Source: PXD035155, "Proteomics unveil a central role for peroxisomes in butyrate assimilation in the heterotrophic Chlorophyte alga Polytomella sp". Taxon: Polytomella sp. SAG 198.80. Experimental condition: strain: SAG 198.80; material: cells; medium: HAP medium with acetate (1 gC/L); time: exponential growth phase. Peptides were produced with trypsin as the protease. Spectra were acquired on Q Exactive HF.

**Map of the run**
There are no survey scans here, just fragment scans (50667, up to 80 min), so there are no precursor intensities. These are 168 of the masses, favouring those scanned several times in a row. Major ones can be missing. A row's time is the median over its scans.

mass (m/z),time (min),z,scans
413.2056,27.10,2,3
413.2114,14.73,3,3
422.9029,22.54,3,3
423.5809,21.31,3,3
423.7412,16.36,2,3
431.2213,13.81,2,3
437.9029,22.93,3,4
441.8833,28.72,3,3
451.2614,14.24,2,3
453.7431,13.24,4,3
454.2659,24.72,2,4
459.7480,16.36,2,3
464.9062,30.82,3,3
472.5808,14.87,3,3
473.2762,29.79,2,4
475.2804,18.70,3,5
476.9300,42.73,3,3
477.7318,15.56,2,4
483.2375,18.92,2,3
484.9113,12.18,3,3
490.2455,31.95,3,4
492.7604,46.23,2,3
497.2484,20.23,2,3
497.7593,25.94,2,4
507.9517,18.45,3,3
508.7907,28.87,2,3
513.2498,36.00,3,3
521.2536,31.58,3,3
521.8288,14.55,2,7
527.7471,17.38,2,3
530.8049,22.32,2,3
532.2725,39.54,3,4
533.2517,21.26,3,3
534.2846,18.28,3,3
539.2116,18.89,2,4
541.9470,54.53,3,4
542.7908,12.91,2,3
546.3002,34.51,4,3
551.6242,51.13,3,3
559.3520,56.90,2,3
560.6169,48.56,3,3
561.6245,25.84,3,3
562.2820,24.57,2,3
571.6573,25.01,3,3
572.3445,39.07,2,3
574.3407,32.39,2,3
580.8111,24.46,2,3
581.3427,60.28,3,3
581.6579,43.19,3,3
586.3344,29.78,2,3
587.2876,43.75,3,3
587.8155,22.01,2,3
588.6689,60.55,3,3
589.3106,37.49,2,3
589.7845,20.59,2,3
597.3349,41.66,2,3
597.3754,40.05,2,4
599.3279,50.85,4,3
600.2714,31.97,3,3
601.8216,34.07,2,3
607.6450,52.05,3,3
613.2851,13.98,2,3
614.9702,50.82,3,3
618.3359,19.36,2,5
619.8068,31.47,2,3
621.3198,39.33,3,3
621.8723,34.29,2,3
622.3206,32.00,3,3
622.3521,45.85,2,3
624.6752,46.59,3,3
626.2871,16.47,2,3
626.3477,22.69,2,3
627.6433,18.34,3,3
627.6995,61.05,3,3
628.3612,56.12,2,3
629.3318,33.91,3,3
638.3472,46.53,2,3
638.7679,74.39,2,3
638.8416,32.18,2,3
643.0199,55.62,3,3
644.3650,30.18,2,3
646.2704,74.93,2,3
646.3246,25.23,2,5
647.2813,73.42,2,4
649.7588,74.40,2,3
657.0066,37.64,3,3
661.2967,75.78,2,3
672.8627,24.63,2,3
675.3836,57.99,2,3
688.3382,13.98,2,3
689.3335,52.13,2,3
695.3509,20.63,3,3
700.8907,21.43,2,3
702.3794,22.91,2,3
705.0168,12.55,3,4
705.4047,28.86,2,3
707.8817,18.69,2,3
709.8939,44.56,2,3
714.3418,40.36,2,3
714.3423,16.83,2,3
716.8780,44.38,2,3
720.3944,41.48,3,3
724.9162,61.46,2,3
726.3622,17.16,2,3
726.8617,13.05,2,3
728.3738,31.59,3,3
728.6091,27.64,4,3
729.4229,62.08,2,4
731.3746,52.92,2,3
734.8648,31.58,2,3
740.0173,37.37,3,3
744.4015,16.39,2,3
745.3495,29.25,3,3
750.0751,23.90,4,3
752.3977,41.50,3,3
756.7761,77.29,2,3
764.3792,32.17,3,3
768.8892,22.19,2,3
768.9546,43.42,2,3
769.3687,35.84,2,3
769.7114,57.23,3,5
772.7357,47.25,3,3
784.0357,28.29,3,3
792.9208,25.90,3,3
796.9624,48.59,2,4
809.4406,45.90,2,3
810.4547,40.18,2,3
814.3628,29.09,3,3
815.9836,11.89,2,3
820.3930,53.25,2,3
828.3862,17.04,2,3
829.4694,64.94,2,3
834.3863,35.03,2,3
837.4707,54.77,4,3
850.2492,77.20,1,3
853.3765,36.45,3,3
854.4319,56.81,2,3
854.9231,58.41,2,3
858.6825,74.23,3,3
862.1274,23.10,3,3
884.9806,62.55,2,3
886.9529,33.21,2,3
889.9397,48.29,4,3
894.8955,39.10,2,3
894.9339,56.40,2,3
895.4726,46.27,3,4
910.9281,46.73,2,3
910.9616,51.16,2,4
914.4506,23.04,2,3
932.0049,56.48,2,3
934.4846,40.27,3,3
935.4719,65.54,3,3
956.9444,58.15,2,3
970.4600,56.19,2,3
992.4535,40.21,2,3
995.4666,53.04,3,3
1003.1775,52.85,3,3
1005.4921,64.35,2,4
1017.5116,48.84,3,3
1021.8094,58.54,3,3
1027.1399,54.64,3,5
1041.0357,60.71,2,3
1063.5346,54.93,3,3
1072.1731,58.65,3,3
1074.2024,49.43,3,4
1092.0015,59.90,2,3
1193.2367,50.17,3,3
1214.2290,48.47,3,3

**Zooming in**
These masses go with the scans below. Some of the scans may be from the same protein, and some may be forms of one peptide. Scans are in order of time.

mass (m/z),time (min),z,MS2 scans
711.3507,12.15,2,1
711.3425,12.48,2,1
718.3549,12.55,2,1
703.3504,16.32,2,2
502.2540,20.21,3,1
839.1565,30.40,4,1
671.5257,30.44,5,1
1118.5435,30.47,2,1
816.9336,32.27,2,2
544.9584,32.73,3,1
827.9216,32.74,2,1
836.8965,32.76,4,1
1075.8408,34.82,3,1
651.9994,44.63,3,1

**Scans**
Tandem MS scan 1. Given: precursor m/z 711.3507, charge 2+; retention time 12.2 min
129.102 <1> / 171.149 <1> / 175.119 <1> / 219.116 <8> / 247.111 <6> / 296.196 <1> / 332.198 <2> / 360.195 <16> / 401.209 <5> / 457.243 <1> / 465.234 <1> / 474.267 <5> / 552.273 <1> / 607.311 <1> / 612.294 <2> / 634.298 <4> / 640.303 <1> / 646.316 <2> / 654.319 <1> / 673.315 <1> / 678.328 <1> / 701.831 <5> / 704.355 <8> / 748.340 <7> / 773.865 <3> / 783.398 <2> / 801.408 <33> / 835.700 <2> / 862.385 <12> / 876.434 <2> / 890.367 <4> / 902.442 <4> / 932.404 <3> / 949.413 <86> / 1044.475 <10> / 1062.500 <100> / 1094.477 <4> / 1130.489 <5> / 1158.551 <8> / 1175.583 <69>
Labelled peaks: 175.119 [y1+ +R]; 474.267 [y4+ +PTT]; 634.298 [y5+ +C[Carbamidomethyl]]; 748.340 [y6+ +N]; 862.385 [y7+ +N]; 949.413 [y8+ +S]; 1062.500 [y9+ +I]; 1175.583 [y10+ +I]; 247.111 [b2+ +M[Oxidation]V]; 360.195 [b3+ +I]; 457.243 [y4-NH3+]; 1158.551 [y10-NH3+]; 296.196 [b3-CH4SO+]; 219.116 [a2+]; 332.198 [a3+]
What it could be:
#1 M[Oxidation]VIISNNC[Carbamidomethyl]PTTR (secure, 99%)

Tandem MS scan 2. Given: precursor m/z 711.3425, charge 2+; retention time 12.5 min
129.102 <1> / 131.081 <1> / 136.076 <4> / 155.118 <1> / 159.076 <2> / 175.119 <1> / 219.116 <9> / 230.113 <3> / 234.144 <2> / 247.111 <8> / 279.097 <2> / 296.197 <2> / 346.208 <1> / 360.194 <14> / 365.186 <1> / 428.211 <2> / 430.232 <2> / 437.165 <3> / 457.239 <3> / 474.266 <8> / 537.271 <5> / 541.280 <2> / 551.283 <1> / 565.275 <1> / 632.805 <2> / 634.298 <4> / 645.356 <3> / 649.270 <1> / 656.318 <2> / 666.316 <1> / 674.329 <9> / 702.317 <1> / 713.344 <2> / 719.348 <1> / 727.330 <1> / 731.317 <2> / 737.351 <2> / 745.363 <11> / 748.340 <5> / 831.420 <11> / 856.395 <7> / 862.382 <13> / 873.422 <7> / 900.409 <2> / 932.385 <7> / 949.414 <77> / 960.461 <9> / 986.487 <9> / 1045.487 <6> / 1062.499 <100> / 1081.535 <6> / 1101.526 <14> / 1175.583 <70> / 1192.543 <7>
The same precursor as scan 1 and at about the same time. The peaks in common include that scan's y1+, y4+, y5+, y6+, y7+, y8+, y9+ and y10+.
Labelled peaks: 175.119 [y1+ +R]; 474.266 [y4+ +PTT]; 634.298 [y5+ +C[Carbamidomethyl]]; 748.340 [y6+ +N]; 862.382 [y7+ +N]; 949.414 [y8+ +S]; 1062.499 [y9+ +I]; 1175.583 [y10+ +I]; 247.111 [b2+ +M[Oxidation]V]; 360.194 [b3+ +I]; 1045.487 [b9+]; 457.239 [y4-NH3+]; 731.317 [y6-NH3+]; 932.385 [y8-NH3+]; 296.197 [b3-CH4SO+]; 219.116 [a2+]
What it could be:
#1 M[Oxidation]VIISNNC[Carbamidomethyl]PTTR (secure, 99%)

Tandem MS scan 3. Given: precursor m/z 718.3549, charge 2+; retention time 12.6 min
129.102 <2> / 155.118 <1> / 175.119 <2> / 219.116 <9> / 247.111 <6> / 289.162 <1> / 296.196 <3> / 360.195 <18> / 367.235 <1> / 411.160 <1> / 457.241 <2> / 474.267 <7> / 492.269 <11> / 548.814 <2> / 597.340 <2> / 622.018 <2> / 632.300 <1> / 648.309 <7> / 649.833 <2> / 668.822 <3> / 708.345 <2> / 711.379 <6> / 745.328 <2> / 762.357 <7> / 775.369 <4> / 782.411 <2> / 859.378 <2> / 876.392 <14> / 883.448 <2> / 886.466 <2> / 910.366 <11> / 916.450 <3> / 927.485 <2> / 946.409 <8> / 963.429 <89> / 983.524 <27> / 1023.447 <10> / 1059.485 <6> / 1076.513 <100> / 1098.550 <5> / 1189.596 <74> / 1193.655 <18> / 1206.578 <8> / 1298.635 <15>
Relative to scan 1, the neutral mass is about 14.01 Da heavier. Shared peaks include that scan's b2+, b3+, y1+ and y4+. Moved by the same mass: that scan's y5+ to 648.309, y6+ to 762.357, y7+ to 876.392, y8+ to 963.429, y9+ to 1076.513.
Labelled peaks: 175.119 [y1+ +R]; 474.267 [y4+ +PTT]; 648.309 [y5+ +C[Propionamide]]; 762.357 [y6+ +N]; 876.392 [y7+ +N]; 963.429 [y8+ +S]; 1076.513 [y9+ +I]; 1189.596 [y10+ +I]; 247.111 [b2+ +M[Oxidation]V]; 360.195 [b3+ +I]; 1059.485 [b9+]; 457.241 [y4-NH3+]; 745.328 [y6-NH3+]; 859.378 [y7-NH3+]; 946.409 [y8-NH3+]; 296.196 [b3-CH4SO+]; 219.116 [a2+]
What it could be:
#1 M[Oxidation]VIISNNC[Propionamide]PTTR (probable, 90%)

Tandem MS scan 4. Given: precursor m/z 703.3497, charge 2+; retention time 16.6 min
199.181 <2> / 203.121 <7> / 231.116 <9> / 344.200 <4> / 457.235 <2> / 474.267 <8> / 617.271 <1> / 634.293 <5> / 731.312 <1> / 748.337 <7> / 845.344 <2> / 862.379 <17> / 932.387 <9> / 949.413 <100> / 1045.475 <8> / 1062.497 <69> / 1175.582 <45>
Compared with scan 2, the neutral mass is about 15.99 Da lighter. The peaks in common include scan 2's y4+, y5+, y6+, y7+, y8+, y9+ and y10+. Shifted by that mass: that scan's b3+ to 344.200.
Labelled peaks: 474.267 [y4+]; 634.293 [y5+ +C[Carbamidomethyl]]; 748.337 [y6+ +N]; 862.379 [y7+ +N]; 949.413 [y8+ +S]; 1062.497 [y9+ +I]; 1175.582 [y10+ +I]; 231.116 [b2+ +MV]; 344.200 [b3+ +I]; 457.235 [y4-NH3+]; 617.271 [y5-NH3+]; 731.312 [y6-NH3+]; 932.387 [y8-NH3+]; 1045.475 [y9-NH3+]; 203.121 [a2+]
What it could be:
#1 MVIISNNC[Carbamidomethyl]PTTR (secure, 99%)

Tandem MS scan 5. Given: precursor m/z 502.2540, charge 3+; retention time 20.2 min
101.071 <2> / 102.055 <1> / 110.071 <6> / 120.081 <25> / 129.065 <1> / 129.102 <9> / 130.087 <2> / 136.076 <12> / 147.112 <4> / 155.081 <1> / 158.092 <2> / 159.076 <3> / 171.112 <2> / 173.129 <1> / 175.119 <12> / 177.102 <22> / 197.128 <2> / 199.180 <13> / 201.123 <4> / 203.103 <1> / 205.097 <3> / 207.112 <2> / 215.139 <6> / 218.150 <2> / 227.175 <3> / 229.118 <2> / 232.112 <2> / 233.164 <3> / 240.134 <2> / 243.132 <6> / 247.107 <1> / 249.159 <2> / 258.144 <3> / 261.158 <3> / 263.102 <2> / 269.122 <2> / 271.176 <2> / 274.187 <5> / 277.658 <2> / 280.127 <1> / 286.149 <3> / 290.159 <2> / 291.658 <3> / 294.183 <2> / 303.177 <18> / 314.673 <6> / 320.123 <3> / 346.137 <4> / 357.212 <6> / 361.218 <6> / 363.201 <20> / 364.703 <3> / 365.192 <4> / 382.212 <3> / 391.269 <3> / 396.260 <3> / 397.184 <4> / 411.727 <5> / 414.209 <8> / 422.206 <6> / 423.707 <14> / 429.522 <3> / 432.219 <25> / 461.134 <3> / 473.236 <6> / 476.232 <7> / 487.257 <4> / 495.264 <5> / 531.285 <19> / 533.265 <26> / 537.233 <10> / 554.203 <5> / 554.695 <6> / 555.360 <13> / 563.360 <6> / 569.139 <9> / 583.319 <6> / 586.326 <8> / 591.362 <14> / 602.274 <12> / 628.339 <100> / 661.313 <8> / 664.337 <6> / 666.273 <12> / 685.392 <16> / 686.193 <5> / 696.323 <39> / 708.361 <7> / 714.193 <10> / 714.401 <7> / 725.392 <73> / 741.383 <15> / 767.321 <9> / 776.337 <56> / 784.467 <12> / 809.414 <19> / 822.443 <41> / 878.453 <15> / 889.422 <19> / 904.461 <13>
Labelled peaks: nothing assigned
What it could be: unassigned

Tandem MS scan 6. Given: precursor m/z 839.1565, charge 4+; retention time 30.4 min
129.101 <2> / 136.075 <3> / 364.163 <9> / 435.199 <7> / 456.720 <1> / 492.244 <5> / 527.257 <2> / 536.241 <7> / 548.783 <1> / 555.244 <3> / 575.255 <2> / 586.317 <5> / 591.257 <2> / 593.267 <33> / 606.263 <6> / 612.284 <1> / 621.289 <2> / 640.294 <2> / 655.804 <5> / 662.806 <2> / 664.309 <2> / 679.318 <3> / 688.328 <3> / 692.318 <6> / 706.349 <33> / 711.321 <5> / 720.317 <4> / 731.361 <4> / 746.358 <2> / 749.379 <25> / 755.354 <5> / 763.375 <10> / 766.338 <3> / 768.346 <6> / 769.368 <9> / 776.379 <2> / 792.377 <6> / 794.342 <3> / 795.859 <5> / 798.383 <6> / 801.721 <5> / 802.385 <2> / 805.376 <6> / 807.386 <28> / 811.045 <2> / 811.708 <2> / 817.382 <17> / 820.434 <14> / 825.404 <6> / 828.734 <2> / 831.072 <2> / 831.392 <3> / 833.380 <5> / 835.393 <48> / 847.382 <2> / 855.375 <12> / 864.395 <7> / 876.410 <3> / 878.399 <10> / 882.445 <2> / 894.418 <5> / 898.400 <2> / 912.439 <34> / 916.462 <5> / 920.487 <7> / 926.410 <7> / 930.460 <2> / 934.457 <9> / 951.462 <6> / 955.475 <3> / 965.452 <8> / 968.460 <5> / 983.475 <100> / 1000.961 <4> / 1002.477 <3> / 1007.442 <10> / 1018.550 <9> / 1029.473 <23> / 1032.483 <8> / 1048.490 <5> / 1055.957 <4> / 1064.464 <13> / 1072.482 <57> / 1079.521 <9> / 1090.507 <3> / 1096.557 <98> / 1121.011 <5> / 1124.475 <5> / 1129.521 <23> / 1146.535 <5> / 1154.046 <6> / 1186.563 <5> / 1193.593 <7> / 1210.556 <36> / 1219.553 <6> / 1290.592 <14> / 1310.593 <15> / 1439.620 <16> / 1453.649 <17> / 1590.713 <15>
Labelled peaks: 364.163 [y3+ +C[Carbamidomethyl]GK]; 435.199 [y4+ +A]; 536.241 [y5+ +T]; 593.267 [y6+ +G]; 706.349 [y7+ +L]; 835.393 [y8+ +E]; 934.457 [y9+ +V]; 1048.490 [y10+ +N]; 1219.553 [y12+ +GN]; 1290.592 [y13+ +A]; 1453.649 [y14+ +Y]; 1590.713 [y15+ +H]; 795.859 [y15++]; 864.395 [y16++ +H]; 1000.961 [y19++ +SSV]; 1029.473 [y20++ +G]; 1129.521 [y22++ +LS]; 586.317 [b5+]; 749.379 [b6+ +Y]; 912.439 [b7+ +Y]; 456.720 [b7++]; 983.475 [b8+ +A]; 492.244 [b8++]; 1096.557 [b9+ +L]; 548.783 [b9++]; 882.445 [b16++]; 731.361 [b20+++]; 769.368 [b21+++ +N]; 1210.556 [b22++ +N]; 807.386 [b22+++]; 129.101 [y1-H2O+]; 575.255 [y6-H2O+]; 688.328 [y7-H2O+]; 817.382 [y8-H2O+]; 916.462 [y9-H2O+]; 855.375 [y16-H2O++]; 1064.464 [y21-NH3++]; 1121.011 [y22-NH3++]; 894.418 [b7-H2O+]; 965.452 [b8-H2O+]; 1079.521 [b9-NH3+]; 955.475 [a8+]; 136.075 [imm(Y)]
What it could be:
#1 KSQIEYYALLSGSSVHHYAGNNVELGTAC[Carbamidomethyl]GK (secure, 99%)

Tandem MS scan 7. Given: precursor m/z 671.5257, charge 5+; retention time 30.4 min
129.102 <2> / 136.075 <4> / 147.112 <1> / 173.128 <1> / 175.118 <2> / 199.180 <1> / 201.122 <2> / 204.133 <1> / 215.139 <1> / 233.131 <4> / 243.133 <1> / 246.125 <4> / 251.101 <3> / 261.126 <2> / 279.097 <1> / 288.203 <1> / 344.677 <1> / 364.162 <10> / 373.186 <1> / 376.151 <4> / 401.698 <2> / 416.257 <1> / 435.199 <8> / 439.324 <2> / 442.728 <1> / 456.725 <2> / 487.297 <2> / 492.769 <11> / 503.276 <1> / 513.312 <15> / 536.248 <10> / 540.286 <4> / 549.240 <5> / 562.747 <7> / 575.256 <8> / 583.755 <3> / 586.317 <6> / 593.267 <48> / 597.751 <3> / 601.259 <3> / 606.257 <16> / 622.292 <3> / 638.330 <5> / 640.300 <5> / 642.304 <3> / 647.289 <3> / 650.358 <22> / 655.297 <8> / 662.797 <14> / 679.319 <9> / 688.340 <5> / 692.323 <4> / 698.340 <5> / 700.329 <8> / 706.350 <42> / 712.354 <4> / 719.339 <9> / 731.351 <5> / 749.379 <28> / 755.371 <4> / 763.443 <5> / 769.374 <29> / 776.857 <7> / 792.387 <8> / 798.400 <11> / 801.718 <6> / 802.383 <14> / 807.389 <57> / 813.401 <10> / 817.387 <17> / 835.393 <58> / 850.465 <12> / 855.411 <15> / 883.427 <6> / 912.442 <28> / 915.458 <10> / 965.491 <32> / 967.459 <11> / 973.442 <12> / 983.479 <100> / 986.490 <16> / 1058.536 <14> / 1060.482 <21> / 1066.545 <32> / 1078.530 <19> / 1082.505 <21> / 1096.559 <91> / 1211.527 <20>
Same neutral mass as scan 6, at another charge and at about the same time. The peaks in common include scan 6's b21+++, b22+++, y3+, y4+, y5+, y6+, y7+ and y8+.
Labelled peaks: 147.112 [y1+ +K]; 204.133 [y2+ +G]; 364.162 [y3+ +C[Carbamidomethyl]]; 435.199 [y4+ +A]; 536.248 [y5+ +T]; 593.267 [y6+ +G]; 706.350 [y7+ +L]; 835.393 [y8+ +E]; 586.317 [b5+]; 749.379 [b6+ +Y]; 912.442 [b7+ +Y]; 456.725 [b7++]; 983.479 [b8+ +A]; 1096.559 [b9+ +L]; 712.354 [b19+++]; 769.374 [b21+++ +GN]; 807.389 [b22+++ +N]; 883.427 [b24+++ +VE]; 129.102 [y1-H2O+]; 575.256 [y6-H2O+]; 688.340 [y7-H2O+]; 344.677 [y7-H2O++]; 817.387 [y8-H2O+]; 173.128 [LS-CO internal]; 201.122 [LS internal]; 215.139 [IE-CO internal]; 243.133 [IE internal]; 136.075 [imm(Y)]
What it could be:
#1 KSQIEYYALLSGSSVHHYAGNNVELGTAC[Carbamidomethyl]GK (secure, 99%)

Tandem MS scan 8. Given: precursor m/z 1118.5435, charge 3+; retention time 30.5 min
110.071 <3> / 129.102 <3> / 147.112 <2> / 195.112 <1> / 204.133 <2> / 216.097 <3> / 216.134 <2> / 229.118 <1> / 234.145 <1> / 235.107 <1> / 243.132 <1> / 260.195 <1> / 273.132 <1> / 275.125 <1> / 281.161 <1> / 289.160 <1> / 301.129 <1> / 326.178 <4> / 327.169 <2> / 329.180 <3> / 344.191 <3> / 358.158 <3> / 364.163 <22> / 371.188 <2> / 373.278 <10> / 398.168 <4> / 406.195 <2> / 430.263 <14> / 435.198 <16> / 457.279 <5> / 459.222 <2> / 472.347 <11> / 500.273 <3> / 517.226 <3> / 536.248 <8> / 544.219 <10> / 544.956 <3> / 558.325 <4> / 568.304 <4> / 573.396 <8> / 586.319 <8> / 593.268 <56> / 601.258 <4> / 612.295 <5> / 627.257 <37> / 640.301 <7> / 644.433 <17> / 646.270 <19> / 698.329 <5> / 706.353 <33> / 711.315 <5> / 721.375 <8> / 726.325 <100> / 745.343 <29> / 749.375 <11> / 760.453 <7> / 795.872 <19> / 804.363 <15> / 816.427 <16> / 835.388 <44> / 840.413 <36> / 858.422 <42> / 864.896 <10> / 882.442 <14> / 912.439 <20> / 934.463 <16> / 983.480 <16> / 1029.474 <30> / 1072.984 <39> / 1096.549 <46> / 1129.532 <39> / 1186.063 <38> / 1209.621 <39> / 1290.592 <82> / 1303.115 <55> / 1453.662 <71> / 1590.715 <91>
Same neutral mass as scan 6, in a different charge state and at about the same time. The peaks in common include scan 6's y8+, y9+, y13+, y14+, y15+, y15++, y20++ and y22++.
Labelled peaks: 147.112 [y1+ +K]; 204.133 [y2+ +G]; 364.163 [y3+ +C[Carbamidomethyl]]; 435.198 [y4+ +A]; 536.248 [y5+ +T]; 593.268 [y6+ +G]; 706.353 [y7+ +L]; 835.388 [y8+ +E]; 934.463 [y9+ +V]; 1290.592 [y13+]; 1453.662 [y14+ +Y]; 1590.715 [y15+ +H]; 795.872 [y15++]; 1029.474 [y20++]; 1072.984 [y21++ +S]; 1129.532 [y22++ +L]; 1186.063 [y23++ +L]; 1303.115 [y25++ +YA]; 216.134 [b2+ +KS]; 344.191 [b3+ +Q]; 457.279 [b4+ +I]; 586.319 [b5+ +E]; 749.375 [b6+ +Y]; 912.439 [b7+ +Y]; 983.480 [b8+ +A]; 1096.549 [b9+ +L]; 1209.621 [b10+ +L]; 882.442 [b16++]; 129.102 [y1-H2O+]; 459.222 [y9-NH3++]; 326.178 [b3-H2O+]; 327.169 [b3-NH3+]; 568.304 [b5-H2O+]; 558.325 [a5+]; 216.097 [SQ internal]; 229.118 [VE internal]; 235.107 [YA internal]; 243.132 [IE internal]; 273.132 [HY-CO internal]; 275.125 [HH internal]; 301.129 [HY internal]; 329.180 [SQI internal]; 371.188 [QIE internal]; 398.168 [YYA internal]; 406.195 [IEY internal]; 110.071 [imm(H)]
What it could be:
#1 KSQIEYYALLSGSSVHHYAGNNVELGTAC[Carbamidomethyl]GK (secure, 99%)

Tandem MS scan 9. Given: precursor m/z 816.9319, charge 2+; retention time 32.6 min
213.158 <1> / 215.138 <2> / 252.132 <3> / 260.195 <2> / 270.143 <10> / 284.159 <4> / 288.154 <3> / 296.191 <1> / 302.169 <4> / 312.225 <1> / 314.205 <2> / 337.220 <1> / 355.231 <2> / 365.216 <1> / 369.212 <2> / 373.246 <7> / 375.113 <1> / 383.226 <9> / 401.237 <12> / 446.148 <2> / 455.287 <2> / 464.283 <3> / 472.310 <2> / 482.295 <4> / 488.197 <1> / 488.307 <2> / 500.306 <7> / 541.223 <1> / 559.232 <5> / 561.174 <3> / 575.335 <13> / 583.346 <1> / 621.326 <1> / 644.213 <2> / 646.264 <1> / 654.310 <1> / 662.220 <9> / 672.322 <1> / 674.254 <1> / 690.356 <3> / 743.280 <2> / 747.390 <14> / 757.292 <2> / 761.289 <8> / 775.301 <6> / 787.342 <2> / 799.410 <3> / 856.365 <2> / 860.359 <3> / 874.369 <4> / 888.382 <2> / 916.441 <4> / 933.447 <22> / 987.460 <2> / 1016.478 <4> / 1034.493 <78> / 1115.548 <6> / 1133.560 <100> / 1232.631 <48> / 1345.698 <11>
Labelled peaks: 260.195 [y2+ +LK]; 488.307 [y4+ +DI]; 575.335 [y5+ +S]; 690.356 [y6+ +D]; 747.390 [y7+ +G]; 933.447 [y9+ +DA]; 1034.493 [y10+ +T]; 1133.560 [y11+ +V]; 1232.631 [y12+ +V]; 1345.698 [y13+ +L]; 288.154 [b3+ +VST]; 401.237 [b4+ +L]; 500.306 [b5+ +V]; 1016.478 [y10-H2O+]; 1115.548 [y11-H2O+]; 270.143 [b3-H2O+]; 383.226 [b4-H2O+]; 482.295 [b5-H2O+]; 472.310 [a5+]; 213.158 [LV internal]; 215.138 [TL internal]; 284.159 [STL-H2O internal]; 302.169 [STL internal]; 312.225 [LVV internal]; 314.205 [TLV internal]; 375.113 [GDSD internal]
What it could be:
#1 VSTLVVTDAGDSDILK (secure, 99%)

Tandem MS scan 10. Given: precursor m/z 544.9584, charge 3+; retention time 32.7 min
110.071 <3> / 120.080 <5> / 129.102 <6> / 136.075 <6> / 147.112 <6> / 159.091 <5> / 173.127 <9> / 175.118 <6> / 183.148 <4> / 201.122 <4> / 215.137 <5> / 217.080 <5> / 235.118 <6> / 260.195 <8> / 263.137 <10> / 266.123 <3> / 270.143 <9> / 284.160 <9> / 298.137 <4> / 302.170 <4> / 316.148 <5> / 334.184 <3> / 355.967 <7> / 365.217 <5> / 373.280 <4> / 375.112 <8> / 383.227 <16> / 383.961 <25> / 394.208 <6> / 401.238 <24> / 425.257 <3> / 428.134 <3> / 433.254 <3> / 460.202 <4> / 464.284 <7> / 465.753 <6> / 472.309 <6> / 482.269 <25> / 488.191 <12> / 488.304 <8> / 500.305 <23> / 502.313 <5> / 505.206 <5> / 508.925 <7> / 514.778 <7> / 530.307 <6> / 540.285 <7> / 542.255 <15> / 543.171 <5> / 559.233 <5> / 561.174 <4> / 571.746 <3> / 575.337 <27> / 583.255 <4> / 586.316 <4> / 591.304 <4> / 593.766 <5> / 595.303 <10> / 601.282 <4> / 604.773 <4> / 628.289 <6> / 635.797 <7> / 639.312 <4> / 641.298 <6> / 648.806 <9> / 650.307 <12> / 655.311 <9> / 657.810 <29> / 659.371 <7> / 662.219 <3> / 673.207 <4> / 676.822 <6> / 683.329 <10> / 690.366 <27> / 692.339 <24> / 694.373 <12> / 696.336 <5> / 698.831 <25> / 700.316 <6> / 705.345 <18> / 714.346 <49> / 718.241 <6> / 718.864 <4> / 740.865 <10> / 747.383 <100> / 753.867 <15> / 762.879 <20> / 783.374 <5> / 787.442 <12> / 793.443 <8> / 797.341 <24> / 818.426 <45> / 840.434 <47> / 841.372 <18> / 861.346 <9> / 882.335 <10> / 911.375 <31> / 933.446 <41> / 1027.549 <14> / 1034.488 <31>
The same neutral mass as scan 9, at another charge and at about the same time. The peaks in common include scan 9's b5+, y2+, y4+, y5+, y6+, y7+, y9+ and y10+.
Labelled peaks: 147.112 [y1+ +K]; 260.195 [y2+ +L]; 373.280 [y3+ +I]; 488.304 [y4+ +D]; 575.337 [y5+ +S]; 690.366 [y6+ +D]; 747.383 [y7+ +G]; 818.426 [y8+ +A]; 933.446 [y9+ +D]; 1034.488 [y10+ +T]; 401.238 [b4+]; 500.305 [b5+ +V]; 129.102 [y1-H2O+]; 270.143 [b3-H2O+]; 383.227 [b4-H2O+]; 472.309 [a5+]; 284.160 [STL-H2O internal]; 298.137 [VTD-H2O internal]; 302.170 [STL internal]; 316.148 [VTD internal]; 375.112 [GDSD internal]
What it could be:
#1 VSTLVVTDAGDSDILK (secure, 99%)

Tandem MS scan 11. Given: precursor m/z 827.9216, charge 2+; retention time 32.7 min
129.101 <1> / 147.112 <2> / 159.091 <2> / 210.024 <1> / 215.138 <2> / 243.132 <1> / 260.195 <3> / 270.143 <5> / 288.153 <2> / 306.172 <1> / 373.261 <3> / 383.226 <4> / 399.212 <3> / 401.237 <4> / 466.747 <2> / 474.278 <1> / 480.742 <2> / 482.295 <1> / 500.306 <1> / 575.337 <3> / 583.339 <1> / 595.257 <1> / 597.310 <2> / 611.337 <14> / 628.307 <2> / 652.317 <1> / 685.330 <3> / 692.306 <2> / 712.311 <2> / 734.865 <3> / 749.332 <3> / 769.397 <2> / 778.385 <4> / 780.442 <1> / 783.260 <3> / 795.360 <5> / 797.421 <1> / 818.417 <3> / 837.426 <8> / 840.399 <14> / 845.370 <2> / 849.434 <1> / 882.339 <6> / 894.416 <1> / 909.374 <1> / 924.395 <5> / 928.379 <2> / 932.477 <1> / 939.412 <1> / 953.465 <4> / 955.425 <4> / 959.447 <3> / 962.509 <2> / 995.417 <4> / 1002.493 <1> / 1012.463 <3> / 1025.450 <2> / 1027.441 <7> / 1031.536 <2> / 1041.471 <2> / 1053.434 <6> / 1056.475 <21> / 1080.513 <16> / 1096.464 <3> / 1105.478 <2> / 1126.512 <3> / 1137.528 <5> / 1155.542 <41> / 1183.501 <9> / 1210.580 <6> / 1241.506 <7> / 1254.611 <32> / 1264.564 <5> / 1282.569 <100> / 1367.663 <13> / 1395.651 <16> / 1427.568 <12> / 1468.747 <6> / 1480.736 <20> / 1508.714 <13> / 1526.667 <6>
Against scan 10, this peptide measures about 21.98 Da heavier. The peaks in common include scan 10's b4+, b5+, y1+, y2+, y5+ and y8+. Shifted by that mass: that scan's y9+ to 955.425, y10+ to 1056.475.
Labelled peaks: 147.112 [y1+ +K]; 260.195 [y2+ +L]; 575.337 [y5+ +SDI]; 818.417 [y8+ +AGD]; 955.425 [y9+ +D[Cation:Na]]; 1056.475 [y10+ +T]; 1155.542 [y11+ +V]; 1254.611 [y12+ +V]; 1468.747 [y14+ +TL]; 778.385 [y15++ +S]; 288.153 [b3+ +VST]; 401.237 [b4+ +L]; 500.306 [b5+ +V]; 837.426 [b8+ +VTD[Cation:Na]]; 1080.513 [b11+ +AGD]; 1282.569 [b13+ +SD]; 1395.651 [b14+ +I]; 129.101 [y1-H2O+]; 1137.528 [y11-H2O+]; 270.143 [b3-H2O+]; 383.226 [b4-H2O+]; 482.295 [b5-H2O+]; 1264.564 [b13-H2O+]; 1367.663 [a14+]; 215.138 [TL internal]
What it could be:
#1 VSTLVVTDAGDSDILK plus a sodium ion in place of a proton (+21.982 Da), site not determined (probable, 90%)

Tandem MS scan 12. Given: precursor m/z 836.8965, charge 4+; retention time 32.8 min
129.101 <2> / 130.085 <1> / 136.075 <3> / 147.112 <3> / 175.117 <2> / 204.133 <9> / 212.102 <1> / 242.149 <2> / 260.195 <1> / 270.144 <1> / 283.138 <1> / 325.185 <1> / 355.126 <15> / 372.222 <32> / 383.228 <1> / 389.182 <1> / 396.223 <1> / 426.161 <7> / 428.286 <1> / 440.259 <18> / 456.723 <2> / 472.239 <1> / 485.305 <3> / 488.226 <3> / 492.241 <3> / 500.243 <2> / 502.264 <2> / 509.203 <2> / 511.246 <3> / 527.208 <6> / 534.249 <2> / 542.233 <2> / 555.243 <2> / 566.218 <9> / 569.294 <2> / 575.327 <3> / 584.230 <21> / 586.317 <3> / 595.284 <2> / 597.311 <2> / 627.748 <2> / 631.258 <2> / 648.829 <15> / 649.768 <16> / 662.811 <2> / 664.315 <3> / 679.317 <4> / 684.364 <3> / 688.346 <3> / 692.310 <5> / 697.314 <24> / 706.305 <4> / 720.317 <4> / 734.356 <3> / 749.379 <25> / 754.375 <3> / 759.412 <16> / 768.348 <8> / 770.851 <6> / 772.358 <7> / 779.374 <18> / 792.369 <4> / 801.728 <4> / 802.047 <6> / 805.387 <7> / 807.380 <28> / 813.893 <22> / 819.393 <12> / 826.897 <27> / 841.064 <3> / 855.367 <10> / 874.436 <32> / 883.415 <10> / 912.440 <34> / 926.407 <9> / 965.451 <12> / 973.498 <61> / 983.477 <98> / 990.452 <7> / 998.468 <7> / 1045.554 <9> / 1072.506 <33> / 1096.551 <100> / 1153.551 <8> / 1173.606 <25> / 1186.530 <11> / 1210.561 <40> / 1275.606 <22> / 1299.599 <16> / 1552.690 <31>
Compared with scan 7, the neutral mass is about 9.04 Da lighter. The peaks in common include that scan's b7+, b7++, b8+, b9+, b22+++, b24+++, y1+ and y2+. Shifted by that mass: that scan's y3+ to 355.126, y4+ to 426.161, y5+ to 527.208, y6+ to 584.230, y7+ to 697.314.
Labelled peaks: 147.112 [y1+ +K]; 204.133 [y2+ +G]; 355.126 [y3+ +C[Trioxidation]]; 426.161 [y4+ +A]; 527.208 [y5+ +T]; 584.230 [y6+ +G]; 697.314 [y7+ +L]; 586.317 [b5+]; 749.379 [b6+ +Y]; 912.440 [b7+ +Y]; 456.723 [b7++]; 983.477 [b8+ +A]; 492.241 [b8++]; 1096.551 [b9+ +L]; 1153.551 [b21++]; 807.380 [b22+++ +N]; 883.415 [b24+++ +VE]; 129.101 [y1-H2O+]; 130.085 [y1-NH3+]; 509.203 [y5-H2O+]; 566.218 [y6-H2O+]; 569.294 [b5-NH3+]; 242.149 [QI internal]; 534.249 [QIEY internal]; 136.075 [imm(Y)]
What it could be:
#1 KSQIEYYALLSGSSVHHYAGNNVELGTAC[Trioxidation]GK (probable, 90%)

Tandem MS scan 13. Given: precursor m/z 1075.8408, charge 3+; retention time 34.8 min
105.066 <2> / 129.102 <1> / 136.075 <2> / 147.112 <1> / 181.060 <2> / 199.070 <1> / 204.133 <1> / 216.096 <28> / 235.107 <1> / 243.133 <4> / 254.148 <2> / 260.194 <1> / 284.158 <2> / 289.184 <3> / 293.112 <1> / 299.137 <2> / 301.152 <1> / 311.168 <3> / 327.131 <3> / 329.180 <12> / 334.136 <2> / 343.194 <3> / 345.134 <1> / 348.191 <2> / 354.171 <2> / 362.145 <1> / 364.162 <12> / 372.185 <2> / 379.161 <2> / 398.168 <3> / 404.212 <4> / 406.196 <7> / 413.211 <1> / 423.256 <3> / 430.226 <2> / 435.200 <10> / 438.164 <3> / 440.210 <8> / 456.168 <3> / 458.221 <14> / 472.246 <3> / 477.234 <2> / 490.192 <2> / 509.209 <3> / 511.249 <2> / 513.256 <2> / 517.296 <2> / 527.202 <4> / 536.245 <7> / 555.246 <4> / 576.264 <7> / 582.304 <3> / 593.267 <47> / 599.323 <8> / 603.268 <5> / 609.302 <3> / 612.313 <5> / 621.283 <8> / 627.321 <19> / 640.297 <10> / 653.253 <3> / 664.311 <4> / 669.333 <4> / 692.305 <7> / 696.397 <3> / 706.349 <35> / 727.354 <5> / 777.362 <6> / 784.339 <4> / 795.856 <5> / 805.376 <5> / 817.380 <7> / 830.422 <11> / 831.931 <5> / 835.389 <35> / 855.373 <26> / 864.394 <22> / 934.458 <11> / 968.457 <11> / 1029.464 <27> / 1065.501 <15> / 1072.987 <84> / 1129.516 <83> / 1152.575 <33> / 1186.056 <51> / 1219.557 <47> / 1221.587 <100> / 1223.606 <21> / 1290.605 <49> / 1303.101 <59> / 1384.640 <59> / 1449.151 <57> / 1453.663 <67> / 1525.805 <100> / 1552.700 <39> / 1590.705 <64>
Against scan 7, the neutral mass is about 128.09 Da lighter. Shared peaks include scan 7's y1+, y2+, y3+, y4+, y5+, y6+, y7+ and y8+. Shifted by that mass: that scan's b5+ to 458.221 (b4+ here), b6+ to 621.283 (b5+ here), b7+ to 784.339 (b6+ here), b8+ to 855.373 (b7+ here), b9+ to 968.457 (b8+ here).
Labelled peaks: 147.112 [y1+ +K]; 204.133 [y2+ +G]; 364.162 [y3+ +C[Carbamidomethyl]]; 435.200 [y4+ +A]; 536.245 [y5+ +T]; 593.267 [y6+ +G]; 706.349 [y7+ +L]; 835.389 [y8+ +E]; 934.458 [y9+ +V]; 1219.557 [y12+ +GNN]; 1290.605 [y13+ +A]; 1453.663 [y14+ +Y]; 1590.705 [y15+ +H]; 795.856 [y15++]; 864.394 [y16++ +H]; 1029.464 [y20++]; 1072.987 [y21++ +S]; 1129.516 [y22++ +L]; 1186.056 [y23++ +L]; 1221.587 [y24++ +A]; 1303.101 [y25++ +Y]; 1384.640 [y26++ +Y]; 1449.151 [y27++ +E]; 216.096 [b2+ +SQ]; 329.180 [b3+ +I]; 458.221 [b4+ +E]; 621.283 [b5+ +Y]; 784.339 [b6+ +Y]; 855.373 [b7+ +A]; 968.457 [b8+ +L]; 129.102 [y1-H2O+]; 817.380 [y8-H2O+]; 199.070 [b2-NH3+]; 311.168 [b3-H2O+]; 440.210 [b4-H2O+]; 603.268 [b5-H2O+]; 430.226 [a4+]; 235.107 [YA internal]; 243.133 [IE internal]; 293.112 [EY internal]; 299.137 [YY-CO internal]; 327.131 [YY internal]; 343.194 [LGTA internal]; 348.191 [YAL internal]; 398.168 [YYA internal]; 406.196 [IEY internal]; 511.249 [YYAL internal]; 136.075 [imm(Y)]
What it could be:
#1 SQIEYYALLSGSSVHHYAGNNVELGTAC[Carbamidomethyl]GK (secure, 99%)

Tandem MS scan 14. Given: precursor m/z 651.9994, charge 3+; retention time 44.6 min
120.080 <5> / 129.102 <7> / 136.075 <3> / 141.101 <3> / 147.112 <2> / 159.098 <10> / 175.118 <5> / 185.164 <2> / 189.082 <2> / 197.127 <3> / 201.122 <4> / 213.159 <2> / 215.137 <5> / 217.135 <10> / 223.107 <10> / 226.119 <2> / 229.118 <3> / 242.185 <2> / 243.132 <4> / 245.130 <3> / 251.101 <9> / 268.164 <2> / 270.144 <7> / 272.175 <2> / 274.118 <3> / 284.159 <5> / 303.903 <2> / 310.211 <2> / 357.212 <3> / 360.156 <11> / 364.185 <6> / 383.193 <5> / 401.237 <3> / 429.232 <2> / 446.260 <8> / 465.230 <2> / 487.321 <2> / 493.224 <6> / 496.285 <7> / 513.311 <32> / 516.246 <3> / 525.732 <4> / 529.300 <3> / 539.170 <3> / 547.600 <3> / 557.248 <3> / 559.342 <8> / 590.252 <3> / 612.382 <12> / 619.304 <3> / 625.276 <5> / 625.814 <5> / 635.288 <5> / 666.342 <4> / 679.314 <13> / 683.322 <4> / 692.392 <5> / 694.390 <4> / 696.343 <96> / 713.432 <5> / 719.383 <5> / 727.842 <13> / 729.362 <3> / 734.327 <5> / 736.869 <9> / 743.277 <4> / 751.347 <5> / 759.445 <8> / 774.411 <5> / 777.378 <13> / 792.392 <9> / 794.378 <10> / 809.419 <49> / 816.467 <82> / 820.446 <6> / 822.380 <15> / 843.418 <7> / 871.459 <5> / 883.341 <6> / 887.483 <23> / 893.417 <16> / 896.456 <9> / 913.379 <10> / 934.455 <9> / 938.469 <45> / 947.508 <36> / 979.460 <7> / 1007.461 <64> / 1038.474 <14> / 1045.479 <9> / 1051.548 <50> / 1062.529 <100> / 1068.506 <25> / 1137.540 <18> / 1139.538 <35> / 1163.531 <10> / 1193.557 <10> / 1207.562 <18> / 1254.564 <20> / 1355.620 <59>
Relative to scan 11, this peptide measures about 299.15 Da heavier. The peaks in common include that scan's b4+. Moved by the same mass: that scan's y1+ to 446.260 (y4+ here), y2+ to 559.342 (y5+ here), y9+ to 1254.564 (y12+ here), y10+ to 1355.620 (y13+ here).
Labelled peaks: 446.260 [y4+]; 559.342 [y5+ +L]; 809.419 [y7+ +D[Cation:Na]I]; 896.456 [y8+ +S]; 1068.506 [y10+ +GD]; 1139.538 [y11+ +A]; 1254.564 [y12+ +D]; 1355.620 [y13+ +T]; 727.842 [y14++ +V]; 777.378 [y15++ +V]; 401.237 [b4+]; 429.232 [y4-NH3+]; 792.392 [y7-NH3+]; 270.144 [b3-H2O+]
What it could be:
#1 VSTLVVTDAGDSDILKLDA + a sodium ion in place of a proton (+21.982 Da) (site open) (probable, 85%)
#2 other (outside chance, 15%)

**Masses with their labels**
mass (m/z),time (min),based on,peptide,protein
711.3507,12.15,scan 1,M[Oxidation]VIISNNC[Carbamidomethyl]PTTR,Ribosomal protein eL8/eL30/eS12/Gadd45 domain-containing protein (A0A7S0YE62)
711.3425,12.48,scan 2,M[Oxidation]VIISNNC[Carbamidomethyl]PTTR,Ribosomal protein eL8/eL30/eS12/Gadd45 domain-containing protein (A0A7S0YE62)
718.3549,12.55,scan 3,M[Oxidation]VIISNNC[Propionamide]PTTR,Ribosomal protein eL8/eL30/eS12/Gadd45 domain-containing protein (A0A7S0YE62)
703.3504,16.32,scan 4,MVIISNNC[Carbamidomethyl]PTTR,Ribosomal protein eL8/eL30/eS12/Gadd45 domain-containing protein (A0A7S0YE62)
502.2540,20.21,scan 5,unassigned,-
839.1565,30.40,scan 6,KSQIEYYALLSGSSVHHYAGNNVELGTAC[Carbamidomethyl]GK,Ribosomal protein eL8/eL30/eS12/Gadd45 domain-containing protein (A0A7S0YE62)
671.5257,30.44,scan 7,KSQIEYYALLSGSSVHHYAGNNVELGTAC[Carbamidomethyl]GK,Ribosomal protein eL8/eL30/eS12/Gadd45 domain-containing protein (A0A7S0YE62)
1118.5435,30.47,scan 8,KSQIEYYALLSGSSVHHYAGNNVELGTAC[Carbamidomethyl]GK,Ribosomal protein eL8/eL30/eS12/Gadd45 domain-containing protein (A0A7S0YE62)
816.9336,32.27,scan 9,VSTLVVTDAGDSDILK,Ribosomal protein eL8/eL30/eS12/Gadd45 domain-containing protein (A0A7S0YE62)
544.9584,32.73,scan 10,VSTLVVTDAGDSDILK,Ribosomal protein eL8/eL30/eS12/Gadd45 domain-containing protein (A0A7S0YE62)
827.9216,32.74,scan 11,VSTLVVTDAGDSDILK + a sodium ion in place of a proton (+21.982 Da) (site open),Ribosomal protein eL8/eL30/eS12/Gadd45 domain-containing protein (A0A7S0YE62)
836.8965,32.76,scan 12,KSQIEYYALLSGSSVHHYAGNNVELGTAC[Trioxidation]GK,Ribosomal protein eL8/eL30/eS12/Gadd45 domain-containing protein (A0A7S0YE62)
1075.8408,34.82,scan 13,SQIEYYALLSGSSVHHYAGNNVELGTAC[Carbamidomethyl]GK,Ribosomal protein eL8/eL30/eS12/Gadd45 domain-containing protein (A0A7S0YE62)
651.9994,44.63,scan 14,"VSTLVVTDAGDSDILKLDA, carrying a sodium ion in place of a proton (+21.982 Da) at an undetermined site",Ribosomal protein eL8/eL30/eS12/Gadd45 domain-containing protein (A0A7S0YE62)

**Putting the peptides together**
- Scans 1, 2, 3, 4, 6, 7, 8, 9, 10, 11, 12, 13 and 14: 5 peptides of Ribosomal protein eL8/eL30/eS12/Gadd45 domain-containing protein (PPAR00522_LOCUS7773, A0A7S0YE62, Polytomella parva). These scans cover residues 45-87 and 91-109 of its 109 residues.